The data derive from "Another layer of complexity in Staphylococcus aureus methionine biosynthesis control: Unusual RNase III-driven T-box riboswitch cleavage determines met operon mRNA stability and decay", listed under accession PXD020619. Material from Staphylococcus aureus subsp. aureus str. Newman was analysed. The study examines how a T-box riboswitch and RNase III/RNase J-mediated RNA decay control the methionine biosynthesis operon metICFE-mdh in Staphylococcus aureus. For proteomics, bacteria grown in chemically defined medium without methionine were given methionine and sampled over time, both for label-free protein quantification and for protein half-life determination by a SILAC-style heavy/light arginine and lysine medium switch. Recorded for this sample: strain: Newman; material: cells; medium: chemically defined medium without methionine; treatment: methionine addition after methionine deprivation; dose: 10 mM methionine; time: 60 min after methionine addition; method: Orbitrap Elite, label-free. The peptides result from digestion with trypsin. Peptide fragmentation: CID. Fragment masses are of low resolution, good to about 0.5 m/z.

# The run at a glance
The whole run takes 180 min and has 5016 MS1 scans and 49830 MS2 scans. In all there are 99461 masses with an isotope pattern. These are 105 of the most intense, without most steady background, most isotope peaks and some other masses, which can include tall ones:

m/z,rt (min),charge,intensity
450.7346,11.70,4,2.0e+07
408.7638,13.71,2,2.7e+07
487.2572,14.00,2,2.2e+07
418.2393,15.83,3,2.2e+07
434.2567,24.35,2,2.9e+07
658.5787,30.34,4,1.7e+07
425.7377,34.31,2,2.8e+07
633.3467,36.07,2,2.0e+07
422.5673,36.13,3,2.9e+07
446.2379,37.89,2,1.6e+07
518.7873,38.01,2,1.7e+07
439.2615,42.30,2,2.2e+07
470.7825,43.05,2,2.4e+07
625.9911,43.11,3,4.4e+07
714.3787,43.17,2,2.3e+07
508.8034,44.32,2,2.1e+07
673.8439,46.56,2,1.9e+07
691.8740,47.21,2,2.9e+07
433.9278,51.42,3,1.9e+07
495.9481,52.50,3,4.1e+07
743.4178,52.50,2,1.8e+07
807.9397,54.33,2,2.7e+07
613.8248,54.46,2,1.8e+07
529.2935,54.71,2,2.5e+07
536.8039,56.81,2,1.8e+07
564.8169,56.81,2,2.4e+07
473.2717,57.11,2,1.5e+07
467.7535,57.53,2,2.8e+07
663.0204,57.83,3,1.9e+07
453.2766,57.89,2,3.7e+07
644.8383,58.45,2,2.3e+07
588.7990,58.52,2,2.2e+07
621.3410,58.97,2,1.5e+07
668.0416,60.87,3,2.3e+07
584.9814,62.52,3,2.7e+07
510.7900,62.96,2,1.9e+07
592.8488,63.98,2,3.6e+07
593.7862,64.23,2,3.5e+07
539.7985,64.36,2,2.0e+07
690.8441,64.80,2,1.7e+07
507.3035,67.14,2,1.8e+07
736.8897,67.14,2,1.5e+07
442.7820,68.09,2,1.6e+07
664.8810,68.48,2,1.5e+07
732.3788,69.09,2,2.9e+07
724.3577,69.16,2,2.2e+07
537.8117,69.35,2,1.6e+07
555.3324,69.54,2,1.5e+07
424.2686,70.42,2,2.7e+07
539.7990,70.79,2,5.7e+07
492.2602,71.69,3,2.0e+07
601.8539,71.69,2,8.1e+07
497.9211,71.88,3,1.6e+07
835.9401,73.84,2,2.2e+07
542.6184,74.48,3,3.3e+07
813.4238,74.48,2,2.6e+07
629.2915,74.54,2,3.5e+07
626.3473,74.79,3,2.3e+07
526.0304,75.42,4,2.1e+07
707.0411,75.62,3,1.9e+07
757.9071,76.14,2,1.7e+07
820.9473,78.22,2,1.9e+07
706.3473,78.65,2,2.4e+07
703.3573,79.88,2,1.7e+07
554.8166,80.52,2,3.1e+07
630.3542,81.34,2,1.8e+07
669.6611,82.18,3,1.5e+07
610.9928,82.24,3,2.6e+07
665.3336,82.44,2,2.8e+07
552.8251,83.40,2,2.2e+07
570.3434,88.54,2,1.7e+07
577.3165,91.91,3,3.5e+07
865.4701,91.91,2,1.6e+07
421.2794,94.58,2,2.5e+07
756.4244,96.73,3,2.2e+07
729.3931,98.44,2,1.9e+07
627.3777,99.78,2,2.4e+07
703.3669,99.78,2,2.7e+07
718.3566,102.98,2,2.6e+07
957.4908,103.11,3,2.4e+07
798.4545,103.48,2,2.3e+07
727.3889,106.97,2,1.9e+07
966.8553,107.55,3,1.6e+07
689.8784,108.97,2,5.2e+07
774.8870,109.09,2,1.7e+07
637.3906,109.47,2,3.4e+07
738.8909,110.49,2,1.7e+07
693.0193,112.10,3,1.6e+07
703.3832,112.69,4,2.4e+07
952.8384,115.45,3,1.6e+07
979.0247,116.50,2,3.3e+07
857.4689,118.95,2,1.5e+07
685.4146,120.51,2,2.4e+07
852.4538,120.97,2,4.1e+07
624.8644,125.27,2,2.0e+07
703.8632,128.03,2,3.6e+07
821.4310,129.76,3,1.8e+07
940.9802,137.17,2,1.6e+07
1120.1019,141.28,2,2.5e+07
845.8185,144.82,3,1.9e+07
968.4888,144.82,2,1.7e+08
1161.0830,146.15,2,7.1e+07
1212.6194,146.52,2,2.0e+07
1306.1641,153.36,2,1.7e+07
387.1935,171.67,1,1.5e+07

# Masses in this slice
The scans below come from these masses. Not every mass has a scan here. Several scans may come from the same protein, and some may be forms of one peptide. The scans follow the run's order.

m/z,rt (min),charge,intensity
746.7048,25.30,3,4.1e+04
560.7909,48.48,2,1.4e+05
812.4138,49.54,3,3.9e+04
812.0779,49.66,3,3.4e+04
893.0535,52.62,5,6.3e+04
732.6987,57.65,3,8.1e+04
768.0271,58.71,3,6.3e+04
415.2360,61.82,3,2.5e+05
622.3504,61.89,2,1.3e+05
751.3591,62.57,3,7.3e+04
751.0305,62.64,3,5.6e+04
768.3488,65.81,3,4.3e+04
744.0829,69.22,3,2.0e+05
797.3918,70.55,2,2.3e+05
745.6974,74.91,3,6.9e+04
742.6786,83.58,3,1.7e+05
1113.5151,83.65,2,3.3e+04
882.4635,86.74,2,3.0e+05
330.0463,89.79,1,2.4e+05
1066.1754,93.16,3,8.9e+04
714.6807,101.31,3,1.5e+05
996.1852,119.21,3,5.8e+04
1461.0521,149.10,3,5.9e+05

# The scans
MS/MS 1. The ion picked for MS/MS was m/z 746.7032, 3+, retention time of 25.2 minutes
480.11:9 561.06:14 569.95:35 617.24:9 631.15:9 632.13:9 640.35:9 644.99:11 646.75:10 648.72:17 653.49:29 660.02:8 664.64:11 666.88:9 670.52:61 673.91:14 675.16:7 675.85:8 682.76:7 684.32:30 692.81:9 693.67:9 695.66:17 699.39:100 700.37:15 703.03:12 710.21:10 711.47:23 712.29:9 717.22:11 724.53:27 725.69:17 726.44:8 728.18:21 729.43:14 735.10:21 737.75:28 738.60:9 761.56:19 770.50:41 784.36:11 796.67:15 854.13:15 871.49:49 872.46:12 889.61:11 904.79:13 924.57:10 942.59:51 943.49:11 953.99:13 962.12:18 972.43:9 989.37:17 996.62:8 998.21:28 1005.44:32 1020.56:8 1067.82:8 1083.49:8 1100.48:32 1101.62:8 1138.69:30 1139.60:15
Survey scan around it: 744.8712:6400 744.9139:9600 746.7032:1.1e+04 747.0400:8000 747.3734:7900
Peptide candidates:
* NDSNTDHSTKPVATAPTSVAPK (very high)
Annotated peaks: {"699.39": "y7", "770.50": "y8", "871.49": "y9", "942.59": "y10", "1138.69": "y12", "728.18": "y15²⁺", "796.67": "y16²⁺", "854.13": "y17²⁺", "1005.44": "y20²⁺", "670.52": "y20³⁺", "784.36": "b7", "972.43": "b9", "1100.48": "b10", "735.10": "b14²⁺", "998.21": "b20²⁺", "924.57": "y10-H2O", "1083.49": "b10-NH3", "761.56": "b15-H2O²⁺", "569.95": "y12²⁺ or y17³⁺", "684.32": "b13²⁺ or y14²⁺", "700.37": "y7+i", "872.46": "y9+i", "943.49": "y10+i", "1101.62": "b10+i", "1139.60": "y12+i"}

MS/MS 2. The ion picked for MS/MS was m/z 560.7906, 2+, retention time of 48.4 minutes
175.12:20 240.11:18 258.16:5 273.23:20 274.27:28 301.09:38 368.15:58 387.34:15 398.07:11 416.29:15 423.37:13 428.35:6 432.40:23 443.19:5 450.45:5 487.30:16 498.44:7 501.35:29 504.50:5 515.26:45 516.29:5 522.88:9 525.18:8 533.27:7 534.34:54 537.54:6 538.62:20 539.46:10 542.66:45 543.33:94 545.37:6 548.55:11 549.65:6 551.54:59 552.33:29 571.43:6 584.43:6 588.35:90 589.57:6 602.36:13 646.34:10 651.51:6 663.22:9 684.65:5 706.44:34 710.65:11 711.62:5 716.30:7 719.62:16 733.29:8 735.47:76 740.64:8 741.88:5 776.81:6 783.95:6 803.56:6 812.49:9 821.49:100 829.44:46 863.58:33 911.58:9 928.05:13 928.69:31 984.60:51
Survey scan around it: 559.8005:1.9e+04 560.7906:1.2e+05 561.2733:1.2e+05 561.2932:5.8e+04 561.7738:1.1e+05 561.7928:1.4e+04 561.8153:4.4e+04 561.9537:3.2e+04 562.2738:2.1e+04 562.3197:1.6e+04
Peptide candidates:
* EQQFSNLVR (very high)
Annotated peaks: {"175.12": "y1", "274.27": "y2", "387.34": "y3", "501.35": "y4", "588.35": "y5", "735.47": "y6", "863.58": "y7", "432.40": "y7²⁺", "258.16": "b2", "533.27": "b4", "571.43": "y5-NH3", "487.30": "y8-H2O²⁺", "240.11": "b2-H2O", "368.15": "b3-H2O", "515.26": "b4-H2O", "602.36": "b5-H2O", "716.30": "b6-H2O", "829.44": "b7-H2O", "551.54": "p-H2O²⁺"}

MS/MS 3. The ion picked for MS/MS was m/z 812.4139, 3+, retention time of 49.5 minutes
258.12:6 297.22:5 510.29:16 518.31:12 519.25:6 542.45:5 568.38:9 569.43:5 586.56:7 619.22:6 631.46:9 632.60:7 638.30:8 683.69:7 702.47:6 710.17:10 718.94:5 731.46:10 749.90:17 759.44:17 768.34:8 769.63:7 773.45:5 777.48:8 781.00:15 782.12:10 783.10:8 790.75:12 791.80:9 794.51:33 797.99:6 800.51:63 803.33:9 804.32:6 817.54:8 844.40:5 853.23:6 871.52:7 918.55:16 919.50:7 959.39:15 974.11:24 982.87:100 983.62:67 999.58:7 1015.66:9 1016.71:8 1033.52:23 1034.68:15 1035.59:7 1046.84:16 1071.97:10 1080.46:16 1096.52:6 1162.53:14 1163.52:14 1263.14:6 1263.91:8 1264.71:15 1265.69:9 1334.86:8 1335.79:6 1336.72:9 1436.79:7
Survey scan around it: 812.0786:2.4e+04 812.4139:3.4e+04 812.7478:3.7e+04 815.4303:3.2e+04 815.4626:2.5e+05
Peptide candidates:
* ENVKPSTDKTATEDTSVILEEK at M+1 (high)
Annotated peaks: {"518.31": "y4", "631.46": "y5", "817.54": "y7", "918.55": "y8", "1033.52": "y9", "1162.53": "y10", "1334.86": "y12", "982.87": "y18²⁺", "1046.84": "y19²⁺", "731.46": "y20³⁺", "568.38": "b5", "871.52": "b8", "999.58": "b9", "586.56": "b11²⁺", "959.39": "b18²⁺", "1015.66": "b19²⁺", "1080.46": "b20²⁺", "258.12": "y2-H2O", "773.45": "y14-H2O²⁺", "638.30": "b6-NH3", "749.90": "b14-H2O²⁺", "800.51": "b15-H2O²⁺ or y7-NH3", "919.50": "y8+i", "1034.68": "y9+i", "1335.79": "y12+i"}

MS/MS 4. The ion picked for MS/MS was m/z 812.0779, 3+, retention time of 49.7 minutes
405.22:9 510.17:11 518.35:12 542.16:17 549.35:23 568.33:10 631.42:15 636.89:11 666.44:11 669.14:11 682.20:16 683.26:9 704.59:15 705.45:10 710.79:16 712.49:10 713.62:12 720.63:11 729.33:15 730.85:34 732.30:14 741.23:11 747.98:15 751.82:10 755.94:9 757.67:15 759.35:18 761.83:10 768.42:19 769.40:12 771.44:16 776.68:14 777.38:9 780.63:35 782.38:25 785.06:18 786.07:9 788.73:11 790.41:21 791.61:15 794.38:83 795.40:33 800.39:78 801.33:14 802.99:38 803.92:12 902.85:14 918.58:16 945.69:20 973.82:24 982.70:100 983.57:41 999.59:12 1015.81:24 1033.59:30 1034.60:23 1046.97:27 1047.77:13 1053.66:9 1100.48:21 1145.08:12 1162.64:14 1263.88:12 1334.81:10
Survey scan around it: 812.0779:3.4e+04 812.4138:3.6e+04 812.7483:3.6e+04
Peptide candidates:
* ENVKPSTDKTATEDTSVILEEK (very high)
Annotated peaks: {"405.22": "y3", "518.35": "y4", "631.42": "y5", "918.58": "y8", "1033.59": "y9", "1162.64": "y10", "1334.81": "y12", "782.38": "y14²⁺", "982.70": "y18²⁺", "1046.97": "y19²⁺", "568.33": "b5", "999.59": "b9", "1100.48": "b10", "636.89": "b12²⁺", "902.85": "b17²⁺", "1015.81": "b19²⁺", "712.49": "y6-H2O", "800.39": "b15-H2O²⁺ or y7-NH3", "1034.60": "y9+i"}

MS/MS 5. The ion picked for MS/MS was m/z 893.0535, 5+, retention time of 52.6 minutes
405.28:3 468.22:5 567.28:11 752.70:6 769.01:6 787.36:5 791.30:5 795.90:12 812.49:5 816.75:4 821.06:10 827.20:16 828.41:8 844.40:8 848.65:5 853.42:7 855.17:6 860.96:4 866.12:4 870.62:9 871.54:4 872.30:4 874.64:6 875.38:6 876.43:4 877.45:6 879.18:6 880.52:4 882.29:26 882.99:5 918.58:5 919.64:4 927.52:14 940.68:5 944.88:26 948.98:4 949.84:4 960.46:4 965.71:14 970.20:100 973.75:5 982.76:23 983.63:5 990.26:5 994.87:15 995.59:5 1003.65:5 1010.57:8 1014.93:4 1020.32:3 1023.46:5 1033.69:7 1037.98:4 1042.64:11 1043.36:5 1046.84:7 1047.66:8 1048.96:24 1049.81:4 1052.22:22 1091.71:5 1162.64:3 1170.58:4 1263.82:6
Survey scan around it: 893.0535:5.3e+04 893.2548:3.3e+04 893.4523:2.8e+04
Peptide candidates:
* QQNNVTATTETKPQNIEKENVKPSTDKTATEDTSVILEEK at M+2 (moderate)
* QQNNVTATTETKPQNIEKEN(deam)VKPSTDKTATEDTSVILEEK at M+1 (very low)
Either deamidation, or the instrument picked a heavier isotope.
Annotated peaks for the first candidate: {"405.28": "y3", "918.58": "y8", "1162.64": "y10", "982.76": "y18²⁺", "1048.96": "y28³⁺", "468.22": "b4-NH3", "567.28": "b5-NH3", "1170.58": "b11-H2O", "1042.64": "b28³⁺ or y28-H2O³⁺", "919.64": "y8+i"}

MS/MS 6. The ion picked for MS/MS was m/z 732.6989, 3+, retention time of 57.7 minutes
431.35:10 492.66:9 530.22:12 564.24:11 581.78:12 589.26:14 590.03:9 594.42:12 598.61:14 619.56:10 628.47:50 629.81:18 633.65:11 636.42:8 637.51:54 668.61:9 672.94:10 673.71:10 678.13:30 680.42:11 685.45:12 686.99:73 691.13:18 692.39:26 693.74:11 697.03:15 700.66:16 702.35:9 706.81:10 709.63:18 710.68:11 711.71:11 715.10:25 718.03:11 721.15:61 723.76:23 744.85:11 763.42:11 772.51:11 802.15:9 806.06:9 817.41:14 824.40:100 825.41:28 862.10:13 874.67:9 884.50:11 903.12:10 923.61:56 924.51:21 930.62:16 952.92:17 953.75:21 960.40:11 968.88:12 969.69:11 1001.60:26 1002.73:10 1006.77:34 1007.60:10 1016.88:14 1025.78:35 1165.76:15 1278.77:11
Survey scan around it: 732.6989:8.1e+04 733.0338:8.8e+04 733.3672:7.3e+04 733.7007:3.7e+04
Peptide candidates:
* SATNTKVDIAGSQVDDYGNIK (very high)
Annotated peaks: {"431.35": "y4", "594.42": "y5", "709.63": "y6", "824.40": "y7", "923.61": "y8", "598.61": "y11²⁺", "702.35": "b7", "817.41": "b8", "930.62": "b9", "1001.60": "b10", "530.22": "b11²⁺", "637.51": "b13²⁺", "686.99": "b14²⁺", "744.85": "b15²⁺", "802.15": "b16²⁺", "1025.78": "b20²⁺", "692.39": "y6-NH3", "685.45": "b7-NH3", "628.47": "b13-H2O²⁺", "825.41": "y7+i", "924.51": "y8+i", "1002.73": "b10+i"}

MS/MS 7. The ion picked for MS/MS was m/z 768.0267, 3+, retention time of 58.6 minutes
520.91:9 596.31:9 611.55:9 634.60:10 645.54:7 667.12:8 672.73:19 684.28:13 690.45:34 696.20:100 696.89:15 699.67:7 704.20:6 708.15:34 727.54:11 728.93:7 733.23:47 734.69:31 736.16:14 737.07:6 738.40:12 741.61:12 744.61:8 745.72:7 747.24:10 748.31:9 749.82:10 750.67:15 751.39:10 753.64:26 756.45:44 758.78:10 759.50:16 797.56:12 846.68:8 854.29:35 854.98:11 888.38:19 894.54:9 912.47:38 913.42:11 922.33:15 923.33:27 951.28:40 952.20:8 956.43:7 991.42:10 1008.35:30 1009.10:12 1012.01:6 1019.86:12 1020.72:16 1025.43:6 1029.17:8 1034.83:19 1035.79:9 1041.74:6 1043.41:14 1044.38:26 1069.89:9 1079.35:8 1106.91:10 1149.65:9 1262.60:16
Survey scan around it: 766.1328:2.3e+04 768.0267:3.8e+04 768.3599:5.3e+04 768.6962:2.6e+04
Peptide candidates:
* TDANGHYEFGGLKDGETYTVK (very high)
Annotated peaks: {"611.55": "y5", "797.56": "y7", "912.47": "y8", "520.91": "y9²⁺", "708.15": "y13²⁺", "854.29": "y15²⁺", "951.28": "y17²⁺", "1008.35": "y18²⁺", "1043.41": "y19²⁺", "734.69": "y20³⁺", "596.31": "b6", "759.50": "b7", "888.38": "b8", "1149.65": "b11", "1262.60": "b12", "753.64": "b14²⁺", "846.68": "b16²⁺", "1029.17": "b19²⁺", "894.54": "y8-H2O", "744.61": "b14-H2O²⁺", "634.60": "y12²⁺ or y17³⁺", "696.20": "b13²⁺ or y19³⁺", "913.42": "y8+i"}

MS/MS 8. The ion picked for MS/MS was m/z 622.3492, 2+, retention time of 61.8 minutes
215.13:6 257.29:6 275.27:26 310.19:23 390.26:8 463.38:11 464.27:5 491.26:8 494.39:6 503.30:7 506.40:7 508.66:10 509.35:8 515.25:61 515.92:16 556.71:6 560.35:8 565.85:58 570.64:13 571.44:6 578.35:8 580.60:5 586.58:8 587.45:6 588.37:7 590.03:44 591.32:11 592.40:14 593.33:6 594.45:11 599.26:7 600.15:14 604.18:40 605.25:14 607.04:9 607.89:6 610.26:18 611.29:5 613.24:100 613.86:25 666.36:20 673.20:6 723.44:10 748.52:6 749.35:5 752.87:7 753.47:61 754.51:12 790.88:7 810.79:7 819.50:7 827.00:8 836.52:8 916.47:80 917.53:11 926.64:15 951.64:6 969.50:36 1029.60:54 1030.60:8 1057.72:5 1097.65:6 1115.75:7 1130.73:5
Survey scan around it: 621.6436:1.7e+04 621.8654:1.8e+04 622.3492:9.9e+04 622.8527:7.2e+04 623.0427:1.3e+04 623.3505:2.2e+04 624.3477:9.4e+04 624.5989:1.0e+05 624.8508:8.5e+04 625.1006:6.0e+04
Peptide candidates:
* LTLYSYIDKK (very high)
Annotated peaks: {"275.27": "y2", "390.26": "y3", "503.30": "y4", "666.36": "y5", "753.47": "y6", "916.47": "y7", "1029.60": "y8", "515.25": "y8²⁺", "1130.73": "y9", "565.85": "y9²⁺", "215.13": "b2", "491.26": "b4", "578.35": "b5", "969.50": "b8", "1097.65": "b9", "257.29": "y2-H2O", "310.19": "b3-H2O", "560.35": "b5-H2O", "723.44": "b6-H2O", "836.52": "b7-H2O", "951.64": "b8-H2O", "463.38": "a4", "613.24": "p-H2O²⁺", "754.51": "y6+i", "917.53": "y7+i", "1030.60": "y8+i"}

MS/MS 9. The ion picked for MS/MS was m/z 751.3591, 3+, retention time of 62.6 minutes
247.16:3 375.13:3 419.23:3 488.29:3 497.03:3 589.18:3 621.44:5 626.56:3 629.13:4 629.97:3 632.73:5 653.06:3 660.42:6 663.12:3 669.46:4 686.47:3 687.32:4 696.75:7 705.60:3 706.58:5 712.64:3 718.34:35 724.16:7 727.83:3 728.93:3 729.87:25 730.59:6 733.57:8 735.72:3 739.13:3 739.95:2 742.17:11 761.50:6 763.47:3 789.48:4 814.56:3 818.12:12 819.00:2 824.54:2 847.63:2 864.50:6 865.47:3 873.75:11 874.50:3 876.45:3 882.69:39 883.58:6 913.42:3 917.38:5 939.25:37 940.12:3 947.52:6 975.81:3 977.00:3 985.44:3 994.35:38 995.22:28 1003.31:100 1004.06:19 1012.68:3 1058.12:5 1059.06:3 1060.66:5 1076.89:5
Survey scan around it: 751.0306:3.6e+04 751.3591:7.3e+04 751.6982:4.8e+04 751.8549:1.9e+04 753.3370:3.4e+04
Peptide candidates:
* VM(ox)QLEIEESALKN(deam)ESDNASK (high)
Annotated peaks: {"419.23": "y4", "818.12": "y15²⁺", "882.69": "y16²⁺", "939.25": "y17²⁺", "1003.31": "y18²⁺", "718.34": "y19³⁺", "247.16": "b2", "375.13": "b3", "488.29": "b4"}

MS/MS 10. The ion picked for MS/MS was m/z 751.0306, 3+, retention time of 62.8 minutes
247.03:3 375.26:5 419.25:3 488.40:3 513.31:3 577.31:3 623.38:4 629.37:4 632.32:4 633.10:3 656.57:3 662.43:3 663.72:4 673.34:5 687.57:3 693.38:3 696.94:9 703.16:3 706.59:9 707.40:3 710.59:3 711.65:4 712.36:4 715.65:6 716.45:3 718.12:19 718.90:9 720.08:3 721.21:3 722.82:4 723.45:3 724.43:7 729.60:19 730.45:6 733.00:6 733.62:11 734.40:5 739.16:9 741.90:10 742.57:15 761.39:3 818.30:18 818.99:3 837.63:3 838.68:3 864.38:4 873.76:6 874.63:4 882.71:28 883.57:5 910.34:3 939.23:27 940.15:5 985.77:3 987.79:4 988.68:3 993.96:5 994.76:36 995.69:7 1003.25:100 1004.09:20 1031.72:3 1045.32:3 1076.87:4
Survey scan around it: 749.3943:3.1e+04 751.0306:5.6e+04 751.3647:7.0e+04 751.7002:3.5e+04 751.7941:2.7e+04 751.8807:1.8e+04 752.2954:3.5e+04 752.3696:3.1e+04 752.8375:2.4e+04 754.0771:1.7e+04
Relative to scan 9, the neutral mass is about 0.99 Da lighter. Recurring here: scan 9's b3, b4, y4, y15²⁺, y16²⁺, y17²⁺, y18²⁺ and y19³⁺.
Peptide candidates:
* VM(ox)QLEIEESALKNESDNASK (very high)
Annotated peaks: {"419.25": "y4", "864.38": "y8", "632.32": "y12²⁺", "696.94": "y13²⁺", "761.39": "y14²⁺", "818.30": "y15²⁺", "882.71": "y16²⁺", "939.23": "y17²⁺", "1003.25": "y18²⁺", "718.12": "y19³⁺", "247.03": "b2", "375.26": "b3", "488.40": "b4", "742.57": "b13-H2O²⁺"}

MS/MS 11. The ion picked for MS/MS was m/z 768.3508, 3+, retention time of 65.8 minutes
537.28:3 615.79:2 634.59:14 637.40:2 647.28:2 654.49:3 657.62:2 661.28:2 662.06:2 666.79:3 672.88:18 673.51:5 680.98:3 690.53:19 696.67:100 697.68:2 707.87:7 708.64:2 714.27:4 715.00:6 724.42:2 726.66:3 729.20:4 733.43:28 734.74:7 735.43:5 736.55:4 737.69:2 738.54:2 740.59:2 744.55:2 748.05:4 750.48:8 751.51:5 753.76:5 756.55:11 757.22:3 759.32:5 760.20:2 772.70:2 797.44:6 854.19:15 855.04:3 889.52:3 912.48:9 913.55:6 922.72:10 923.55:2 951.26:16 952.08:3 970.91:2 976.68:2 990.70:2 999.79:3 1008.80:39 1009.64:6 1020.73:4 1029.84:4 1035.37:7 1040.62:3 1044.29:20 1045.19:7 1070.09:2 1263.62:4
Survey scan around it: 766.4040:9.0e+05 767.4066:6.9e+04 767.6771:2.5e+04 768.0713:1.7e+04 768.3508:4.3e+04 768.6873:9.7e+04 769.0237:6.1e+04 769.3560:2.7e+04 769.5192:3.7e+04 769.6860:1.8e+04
Relative to scan 7, the neutral mass is about 0.97 Da heavier. Shared peaks include that scan's y7, y8, y13²⁺, y15²⁺, y17²⁺ and y18²⁺.
Peptide candidates:
* TDAN(deam)GHYEFGGLKDGETYTVK (moderate)
Annotated peaks: {"797.44": "y7", "912.48": "y8", "1040.62": "y9", "707.87": "y13²⁺", "854.19": "y15²⁺", "922.72": "y16²⁺", "951.26": "y17²⁺", "1008.80": "y18²⁺", "672.88": "y18³⁺", "1044.29": "y19²⁺", "1263.62": "b12", "690.53": "y19-H2O³⁺", "634.59": "y12²⁺ or y17³⁺", "696.67": "b13²⁺ or y19³⁺", "913.55": "y8+i"}

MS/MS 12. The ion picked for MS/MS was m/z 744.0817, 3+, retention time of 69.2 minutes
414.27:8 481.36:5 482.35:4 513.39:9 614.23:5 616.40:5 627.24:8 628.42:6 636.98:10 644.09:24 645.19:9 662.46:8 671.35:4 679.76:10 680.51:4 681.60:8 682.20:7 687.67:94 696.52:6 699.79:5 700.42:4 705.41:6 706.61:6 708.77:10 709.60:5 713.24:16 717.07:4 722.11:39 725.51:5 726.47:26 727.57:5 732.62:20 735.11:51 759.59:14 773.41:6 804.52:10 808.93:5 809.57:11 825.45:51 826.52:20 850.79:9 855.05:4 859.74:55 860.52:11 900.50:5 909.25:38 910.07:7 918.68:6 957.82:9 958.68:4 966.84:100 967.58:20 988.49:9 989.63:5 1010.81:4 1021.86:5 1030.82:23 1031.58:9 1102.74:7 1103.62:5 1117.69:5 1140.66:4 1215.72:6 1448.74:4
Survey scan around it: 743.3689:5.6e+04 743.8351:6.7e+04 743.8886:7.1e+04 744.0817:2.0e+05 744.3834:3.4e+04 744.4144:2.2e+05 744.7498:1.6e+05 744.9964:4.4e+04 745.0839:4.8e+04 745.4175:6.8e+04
Peptide candidates:
* GIKDVTVTLQNEKGEVIGTTK (high)
Annotated peaks: {"804.52": "y8", "708.77": "y13²⁺", "759.59": "y14²⁺", "808.93": "y15²⁺", "859.74": "y16²⁺", "909.25": "y17²⁺", "966.84": "y18²⁺", "1030.82": "y19²⁺", "687.67": "y19³⁺", "414.27": "b4", "513.39": "b5", "614.23": "b6", "850.79": "y16-H2O²⁺", "957.82": "y18-H2O²⁺", "696.52": "b7-NH3"}

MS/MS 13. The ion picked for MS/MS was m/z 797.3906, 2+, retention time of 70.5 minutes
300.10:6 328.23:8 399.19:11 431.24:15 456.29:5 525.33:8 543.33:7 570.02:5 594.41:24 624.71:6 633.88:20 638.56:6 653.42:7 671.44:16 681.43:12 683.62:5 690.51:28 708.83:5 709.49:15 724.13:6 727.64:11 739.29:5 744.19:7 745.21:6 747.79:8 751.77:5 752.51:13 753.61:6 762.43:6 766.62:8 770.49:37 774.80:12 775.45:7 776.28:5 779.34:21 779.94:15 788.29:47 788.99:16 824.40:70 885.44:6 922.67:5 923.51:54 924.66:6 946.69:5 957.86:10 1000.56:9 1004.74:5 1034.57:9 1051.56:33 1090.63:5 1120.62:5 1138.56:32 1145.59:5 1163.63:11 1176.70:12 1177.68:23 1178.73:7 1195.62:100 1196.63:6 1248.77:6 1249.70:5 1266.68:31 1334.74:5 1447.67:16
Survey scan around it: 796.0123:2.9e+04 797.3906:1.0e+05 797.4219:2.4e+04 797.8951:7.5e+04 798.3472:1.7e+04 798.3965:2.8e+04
Against scan 6, the neutral mass is about 602.31 Da lighter. Recurring here: that scan's y4, y5, y6, y7 and y8. Moved by the same mass: that scan's b9 to 328.23 (b3 here), b10 to 399.19 (b4 here).
Peptide candidates:
* VDIAGSQVDDYGNIK (very high)
Annotated peaks: {"431.24": "y4", "594.41": "y5", "709.49": "y6", "824.40": "y7", "923.51": "y8", "1051.56": "y9", "1138.56": "y10", "570.02": "y10²⁺", "1195.62": "y11", "1266.68": "y12", "633.88": "y12²⁺", "690.51": "y13²⁺", "328.23": "b3", "399.19": "b4", "456.29": "b5", "543.33": "b6", "671.44": "b7", "770.49": "b8", "885.44": "b9", "1000.56": "b10", "1163.63": "b11", "1334.74": "b13", "1447.67": "b14", "1034.57": "y9-NH3", "1120.62": "y10-H2O", "1177.68": "y11-H2O", "1248.77": "y12-H2O", "681.43": "y13-H2O²⁺", "525.33": "b6-H2O", "653.42": "b7-H2O", "752.51": "b8-H2O", "1145.59": "b11-H2O", "788.29": "p-H2O²⁺", "753.61": "b8-H2O+i", "924.66": "y8+i", "1178.73": "y11-H2O+i", "1196.63": "y11+i"}

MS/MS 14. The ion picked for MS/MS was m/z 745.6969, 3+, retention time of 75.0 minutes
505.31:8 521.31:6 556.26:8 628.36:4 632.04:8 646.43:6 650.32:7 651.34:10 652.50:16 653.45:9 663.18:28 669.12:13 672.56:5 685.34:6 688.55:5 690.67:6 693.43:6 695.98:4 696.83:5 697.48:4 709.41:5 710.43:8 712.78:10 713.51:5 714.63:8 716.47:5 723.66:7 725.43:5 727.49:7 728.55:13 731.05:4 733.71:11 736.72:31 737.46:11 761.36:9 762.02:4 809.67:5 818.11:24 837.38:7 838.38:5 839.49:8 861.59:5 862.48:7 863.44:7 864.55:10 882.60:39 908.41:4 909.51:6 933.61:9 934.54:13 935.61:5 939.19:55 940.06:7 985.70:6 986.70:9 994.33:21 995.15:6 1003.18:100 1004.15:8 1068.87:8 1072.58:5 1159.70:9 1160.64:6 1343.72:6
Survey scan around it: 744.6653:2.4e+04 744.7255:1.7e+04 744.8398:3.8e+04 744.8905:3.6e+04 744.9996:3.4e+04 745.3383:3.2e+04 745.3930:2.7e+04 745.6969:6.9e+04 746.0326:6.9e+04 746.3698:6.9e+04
Compared with scan 10, this peptide measures about 16.00 Da lighter. Shared peaks include that scan's y8, y13²⁺, y14²⁺, y15²⁺, y16²⁺, y17²⁺ and y18²⁺. Moved by the same mass, divided by the ion's charge: scan 10's y19³⁺ to 712.78.
Peptide candidates:
* VMQLEIEESALKNESDNASK (high)
Annotated peaks: {"864.55": "y8", "696.83": "y13²⁺", "761.36": "y14²⁺", "818.11": "y15²⁺", "882.60": "y16²⁺", "939.19": "y17²⁺", "1003.18": "y18²⁺", "669.12": "y18³⁺", "1068.87": "y19²⁺", "712.78": "y19³⁺", "714.63": "b6"}

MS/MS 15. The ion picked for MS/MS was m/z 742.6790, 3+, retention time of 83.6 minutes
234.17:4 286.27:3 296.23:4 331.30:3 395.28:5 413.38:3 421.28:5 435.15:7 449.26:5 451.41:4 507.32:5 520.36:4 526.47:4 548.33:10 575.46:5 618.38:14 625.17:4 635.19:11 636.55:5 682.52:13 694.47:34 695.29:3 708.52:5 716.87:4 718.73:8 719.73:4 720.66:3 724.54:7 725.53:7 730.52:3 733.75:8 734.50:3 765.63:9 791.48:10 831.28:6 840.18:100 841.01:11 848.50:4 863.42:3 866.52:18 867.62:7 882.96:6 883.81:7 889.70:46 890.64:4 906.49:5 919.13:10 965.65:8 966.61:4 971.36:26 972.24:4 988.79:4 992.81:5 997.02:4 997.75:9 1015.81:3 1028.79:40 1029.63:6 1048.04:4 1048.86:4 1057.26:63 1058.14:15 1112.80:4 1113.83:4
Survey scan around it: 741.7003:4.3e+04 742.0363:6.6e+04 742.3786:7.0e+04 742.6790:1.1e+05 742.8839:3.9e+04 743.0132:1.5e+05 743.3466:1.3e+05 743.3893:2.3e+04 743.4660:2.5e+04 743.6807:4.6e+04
Peptide candidates:
* IGDYVWEDVDKDGVQGTDSK (very high)
Annotated peaks: {"234.17": "y2", "507.32": "y5", "635.19": "y6", "791.48": "y8", "906.49": "y9", "575.46": "y11²⁺", "682.52": "y13²⁺", "840.18": "y15²⁺", "889.70": "y16²⁺", "971.36": "y17²⁺", "1028.79": "y18²⁺", "1057.26": "y19²⁺", "286.27": "b3", "449.26": "b4", "548.33": "b5", "863.42": "b7", "718.73": "b12²⁺", "997.02": "b18²⁺", "331.30": "y3-H2O", "618.38": "y6-NH3"}

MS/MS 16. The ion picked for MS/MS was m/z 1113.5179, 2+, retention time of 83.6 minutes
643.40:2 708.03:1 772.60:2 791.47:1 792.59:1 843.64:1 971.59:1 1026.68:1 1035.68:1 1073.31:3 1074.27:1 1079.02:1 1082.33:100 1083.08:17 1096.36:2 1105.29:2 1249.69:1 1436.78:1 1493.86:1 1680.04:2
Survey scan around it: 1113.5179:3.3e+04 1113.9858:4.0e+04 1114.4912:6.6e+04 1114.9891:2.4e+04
Peptide candidates:
* IGDYVWEDVDKDGVQGTDSK (low)
Annotated peaks: {"791.47": "y8"}

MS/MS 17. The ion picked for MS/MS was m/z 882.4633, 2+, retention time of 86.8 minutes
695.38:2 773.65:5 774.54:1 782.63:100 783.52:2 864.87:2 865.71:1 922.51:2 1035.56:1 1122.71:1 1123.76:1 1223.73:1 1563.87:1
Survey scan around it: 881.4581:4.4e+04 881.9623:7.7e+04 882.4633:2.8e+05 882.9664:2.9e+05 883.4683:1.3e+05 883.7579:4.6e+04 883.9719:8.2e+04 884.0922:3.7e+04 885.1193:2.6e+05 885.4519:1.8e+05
Peptide candidates:
* TVPNETSLNLTFATAGK (high)
Annotated peaks: {"695.38": "y7", "922.51": "y9", "782.63": "y15²⁺", "773.65": "y15-H2O²⁺"}

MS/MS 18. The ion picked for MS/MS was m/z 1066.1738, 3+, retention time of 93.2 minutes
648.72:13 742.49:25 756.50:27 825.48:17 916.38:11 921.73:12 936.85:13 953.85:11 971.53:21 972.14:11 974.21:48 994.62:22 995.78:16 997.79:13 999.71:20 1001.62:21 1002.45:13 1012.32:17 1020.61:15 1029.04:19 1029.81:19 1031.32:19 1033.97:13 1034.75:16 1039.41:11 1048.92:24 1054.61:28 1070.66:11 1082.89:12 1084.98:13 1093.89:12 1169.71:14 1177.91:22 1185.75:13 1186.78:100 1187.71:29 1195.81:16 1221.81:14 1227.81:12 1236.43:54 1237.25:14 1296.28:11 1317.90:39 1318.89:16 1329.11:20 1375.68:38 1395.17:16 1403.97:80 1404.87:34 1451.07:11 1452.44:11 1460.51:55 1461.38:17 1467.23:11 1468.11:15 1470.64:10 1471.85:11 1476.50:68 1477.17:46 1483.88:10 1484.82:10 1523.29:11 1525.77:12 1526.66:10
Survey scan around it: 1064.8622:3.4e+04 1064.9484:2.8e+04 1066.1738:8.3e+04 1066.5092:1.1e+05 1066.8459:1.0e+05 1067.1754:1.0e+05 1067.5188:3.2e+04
Peptide candidates:
* YNLGDYVWEDTNKDGIQDANEPGIKDVK (very high)
Annotated peaks: {"756.50": "y7", "999.71": "y9", "1070.66": "y10", "1185.75": "y11", "1483.88": "y14", "742.49": "y14²⁺", "971.53": "y18²⁺", "1029.04": "y19²⁺", "1093.89": "y20²⁺", "1186.78": "y21²⁺", "1236.43": "y22²⁺", "1317.90": "y23²⁺", "1403.97": "y25²⁺", "1460.51": "y26²⁺", "974.21": "y26³⁺", "825.48": "b7", "1470.64": "b12", "1476.50": "b26²⁺", "1525.77": "b27²⁺", "1484.82": "y14+i"}

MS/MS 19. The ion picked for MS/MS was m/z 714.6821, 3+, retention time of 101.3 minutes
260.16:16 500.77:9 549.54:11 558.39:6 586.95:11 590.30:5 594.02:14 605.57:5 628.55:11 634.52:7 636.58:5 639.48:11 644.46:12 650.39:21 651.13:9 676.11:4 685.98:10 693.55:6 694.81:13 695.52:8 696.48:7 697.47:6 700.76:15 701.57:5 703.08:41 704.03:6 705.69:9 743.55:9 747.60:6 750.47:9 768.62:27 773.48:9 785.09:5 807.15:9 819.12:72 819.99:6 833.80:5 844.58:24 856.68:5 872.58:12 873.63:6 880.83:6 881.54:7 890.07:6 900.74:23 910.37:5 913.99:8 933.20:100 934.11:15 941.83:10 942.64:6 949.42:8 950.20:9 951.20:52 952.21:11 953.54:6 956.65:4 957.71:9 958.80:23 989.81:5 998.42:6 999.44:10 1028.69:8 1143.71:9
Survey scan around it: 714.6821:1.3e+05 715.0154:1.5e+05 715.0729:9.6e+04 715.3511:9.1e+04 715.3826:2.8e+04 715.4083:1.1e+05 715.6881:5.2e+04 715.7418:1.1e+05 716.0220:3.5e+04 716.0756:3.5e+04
Peptide candidates:
* QITYTFTDYVDKYEDIK (very high)
Annotated peaks: {"260.16": "y2", "910.37": "y7", "586.95": "y9²⁺", "644.46": "y10²⁺", "694.81": "y11²⁺", "768.62": "y12²⁺", "819.12": "y13²⁺", "900.74": "y14²⁺", "951.20": "y15²⁺", "650.39": "y5-NH3", "685.98": "y11-H2O²⁺", "590.30": "b5-NH3", "558.39": "b9-H2O²⁺", "933.20": "b15-H2O²⁺"}

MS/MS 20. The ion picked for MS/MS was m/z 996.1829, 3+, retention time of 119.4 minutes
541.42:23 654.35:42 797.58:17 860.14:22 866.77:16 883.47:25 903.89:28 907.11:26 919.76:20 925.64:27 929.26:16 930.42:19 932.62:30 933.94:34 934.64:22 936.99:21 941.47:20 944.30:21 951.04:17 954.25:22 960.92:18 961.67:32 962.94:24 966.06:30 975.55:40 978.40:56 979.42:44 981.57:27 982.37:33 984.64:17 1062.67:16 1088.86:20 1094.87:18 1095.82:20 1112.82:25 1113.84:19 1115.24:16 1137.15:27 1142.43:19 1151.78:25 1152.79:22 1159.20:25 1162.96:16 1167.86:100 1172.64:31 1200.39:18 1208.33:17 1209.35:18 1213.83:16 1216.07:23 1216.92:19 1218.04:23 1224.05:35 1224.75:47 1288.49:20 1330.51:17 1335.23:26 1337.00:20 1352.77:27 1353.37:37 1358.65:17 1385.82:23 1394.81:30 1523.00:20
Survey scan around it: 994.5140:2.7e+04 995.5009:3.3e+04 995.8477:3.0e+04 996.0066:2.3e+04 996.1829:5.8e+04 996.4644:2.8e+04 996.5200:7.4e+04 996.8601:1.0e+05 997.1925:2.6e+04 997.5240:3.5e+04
Peptide candidates: unassigned

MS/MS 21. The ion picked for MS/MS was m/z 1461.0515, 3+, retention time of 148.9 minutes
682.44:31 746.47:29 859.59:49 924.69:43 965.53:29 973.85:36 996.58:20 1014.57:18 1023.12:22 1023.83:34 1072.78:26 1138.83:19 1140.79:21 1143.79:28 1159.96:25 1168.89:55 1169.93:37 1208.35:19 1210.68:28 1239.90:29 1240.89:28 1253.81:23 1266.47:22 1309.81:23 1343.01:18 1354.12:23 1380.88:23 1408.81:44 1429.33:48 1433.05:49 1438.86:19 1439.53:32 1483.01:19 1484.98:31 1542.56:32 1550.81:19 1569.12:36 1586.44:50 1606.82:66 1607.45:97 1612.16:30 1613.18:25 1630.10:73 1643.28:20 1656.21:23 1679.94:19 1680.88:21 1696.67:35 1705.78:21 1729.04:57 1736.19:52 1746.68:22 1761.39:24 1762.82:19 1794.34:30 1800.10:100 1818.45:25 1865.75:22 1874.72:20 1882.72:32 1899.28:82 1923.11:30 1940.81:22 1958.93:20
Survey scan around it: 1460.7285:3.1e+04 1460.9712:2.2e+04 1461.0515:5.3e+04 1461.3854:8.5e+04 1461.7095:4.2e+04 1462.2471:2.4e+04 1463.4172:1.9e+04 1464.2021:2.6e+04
Peptide candidates: no reliable match

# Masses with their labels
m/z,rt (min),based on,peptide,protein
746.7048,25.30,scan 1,NDSNTDHSTKPVATAPTSVAPK,sdrE
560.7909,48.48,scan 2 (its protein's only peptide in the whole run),EQQFSNLVR,Uncharacterized protein (A0A0H3K6D7) (rests on one peptide)
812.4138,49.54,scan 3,ENVKPSTDKTATEDTSVILEEK at M+1,sdrE (or a close relative)
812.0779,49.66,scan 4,ENVKPSTDKTATEDTSVILEEK,sdrE (or a close relative)
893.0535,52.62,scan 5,QQNNVTATTETKPQNIEKENVKPSTDKTATEDTSVILEEK at M+2 (uncertain),sdrE
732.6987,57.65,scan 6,SATNTKVDIAGSQVDDYGNIK,sdrE
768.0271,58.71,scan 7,TDANGHYEFGGLKDGETYTVK,sdrE (or a close relative)
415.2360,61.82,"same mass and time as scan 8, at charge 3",LTLYSYIDKK,sdrE
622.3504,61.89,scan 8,LTLYSYIDKK,sdrE
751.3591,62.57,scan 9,VM(ox)QLEIEESALKN(deam)ESDNASK,clpB
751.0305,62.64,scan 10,VM(ox)QLEIEESALKNESDNASK,clpB
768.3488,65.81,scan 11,TDAN(deam)GHYEFGGLKDGETYTVK (uncertain),"sdrE (or a close relative), if the peptide is right"
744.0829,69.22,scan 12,GIKDVTVTLQNEKGEVIGTTK,sdrE (or a close relative)
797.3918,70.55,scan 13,VDIAGSQVDDYGNIK,sdrE
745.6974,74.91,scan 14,VMQLEIEESALKNESDNASK,clpB
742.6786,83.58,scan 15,IGDYVWEDVDKDGVQGTDSK,sdrE (or a close relative)
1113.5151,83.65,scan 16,IGDYVWEDVDKDGVQGTDSK (uncertain),"sdrE (or a close relative), if the peptide is right"
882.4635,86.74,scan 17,TVPNETSLNLTFATAGK,sdrE
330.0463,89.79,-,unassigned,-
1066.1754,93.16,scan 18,YNLGDYVWEDTNKDGIQDANEPGIKDVK,sdrE (or a close relative)
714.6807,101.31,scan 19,QITYTFTDYVDKYEDIK,sdrE
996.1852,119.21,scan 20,unassigned,-
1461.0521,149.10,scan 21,unassigned,-

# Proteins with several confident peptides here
- Scans 1, 3, 4, 5, 6, 7, 8, 12, 13, 15, 17, 18 and 19: 12 peptides of Serine-aspartate repeat-containing protein E (sdrE, O86489). These scans cover residues 116-155, 238-259, 368-384, 387-413, 460-480, 610-629, 652-672, 721-748 and 853-873 of its 1166 residues. 5 of the peptides could also come from a close relative. Scans 11 and 16 may belong here too.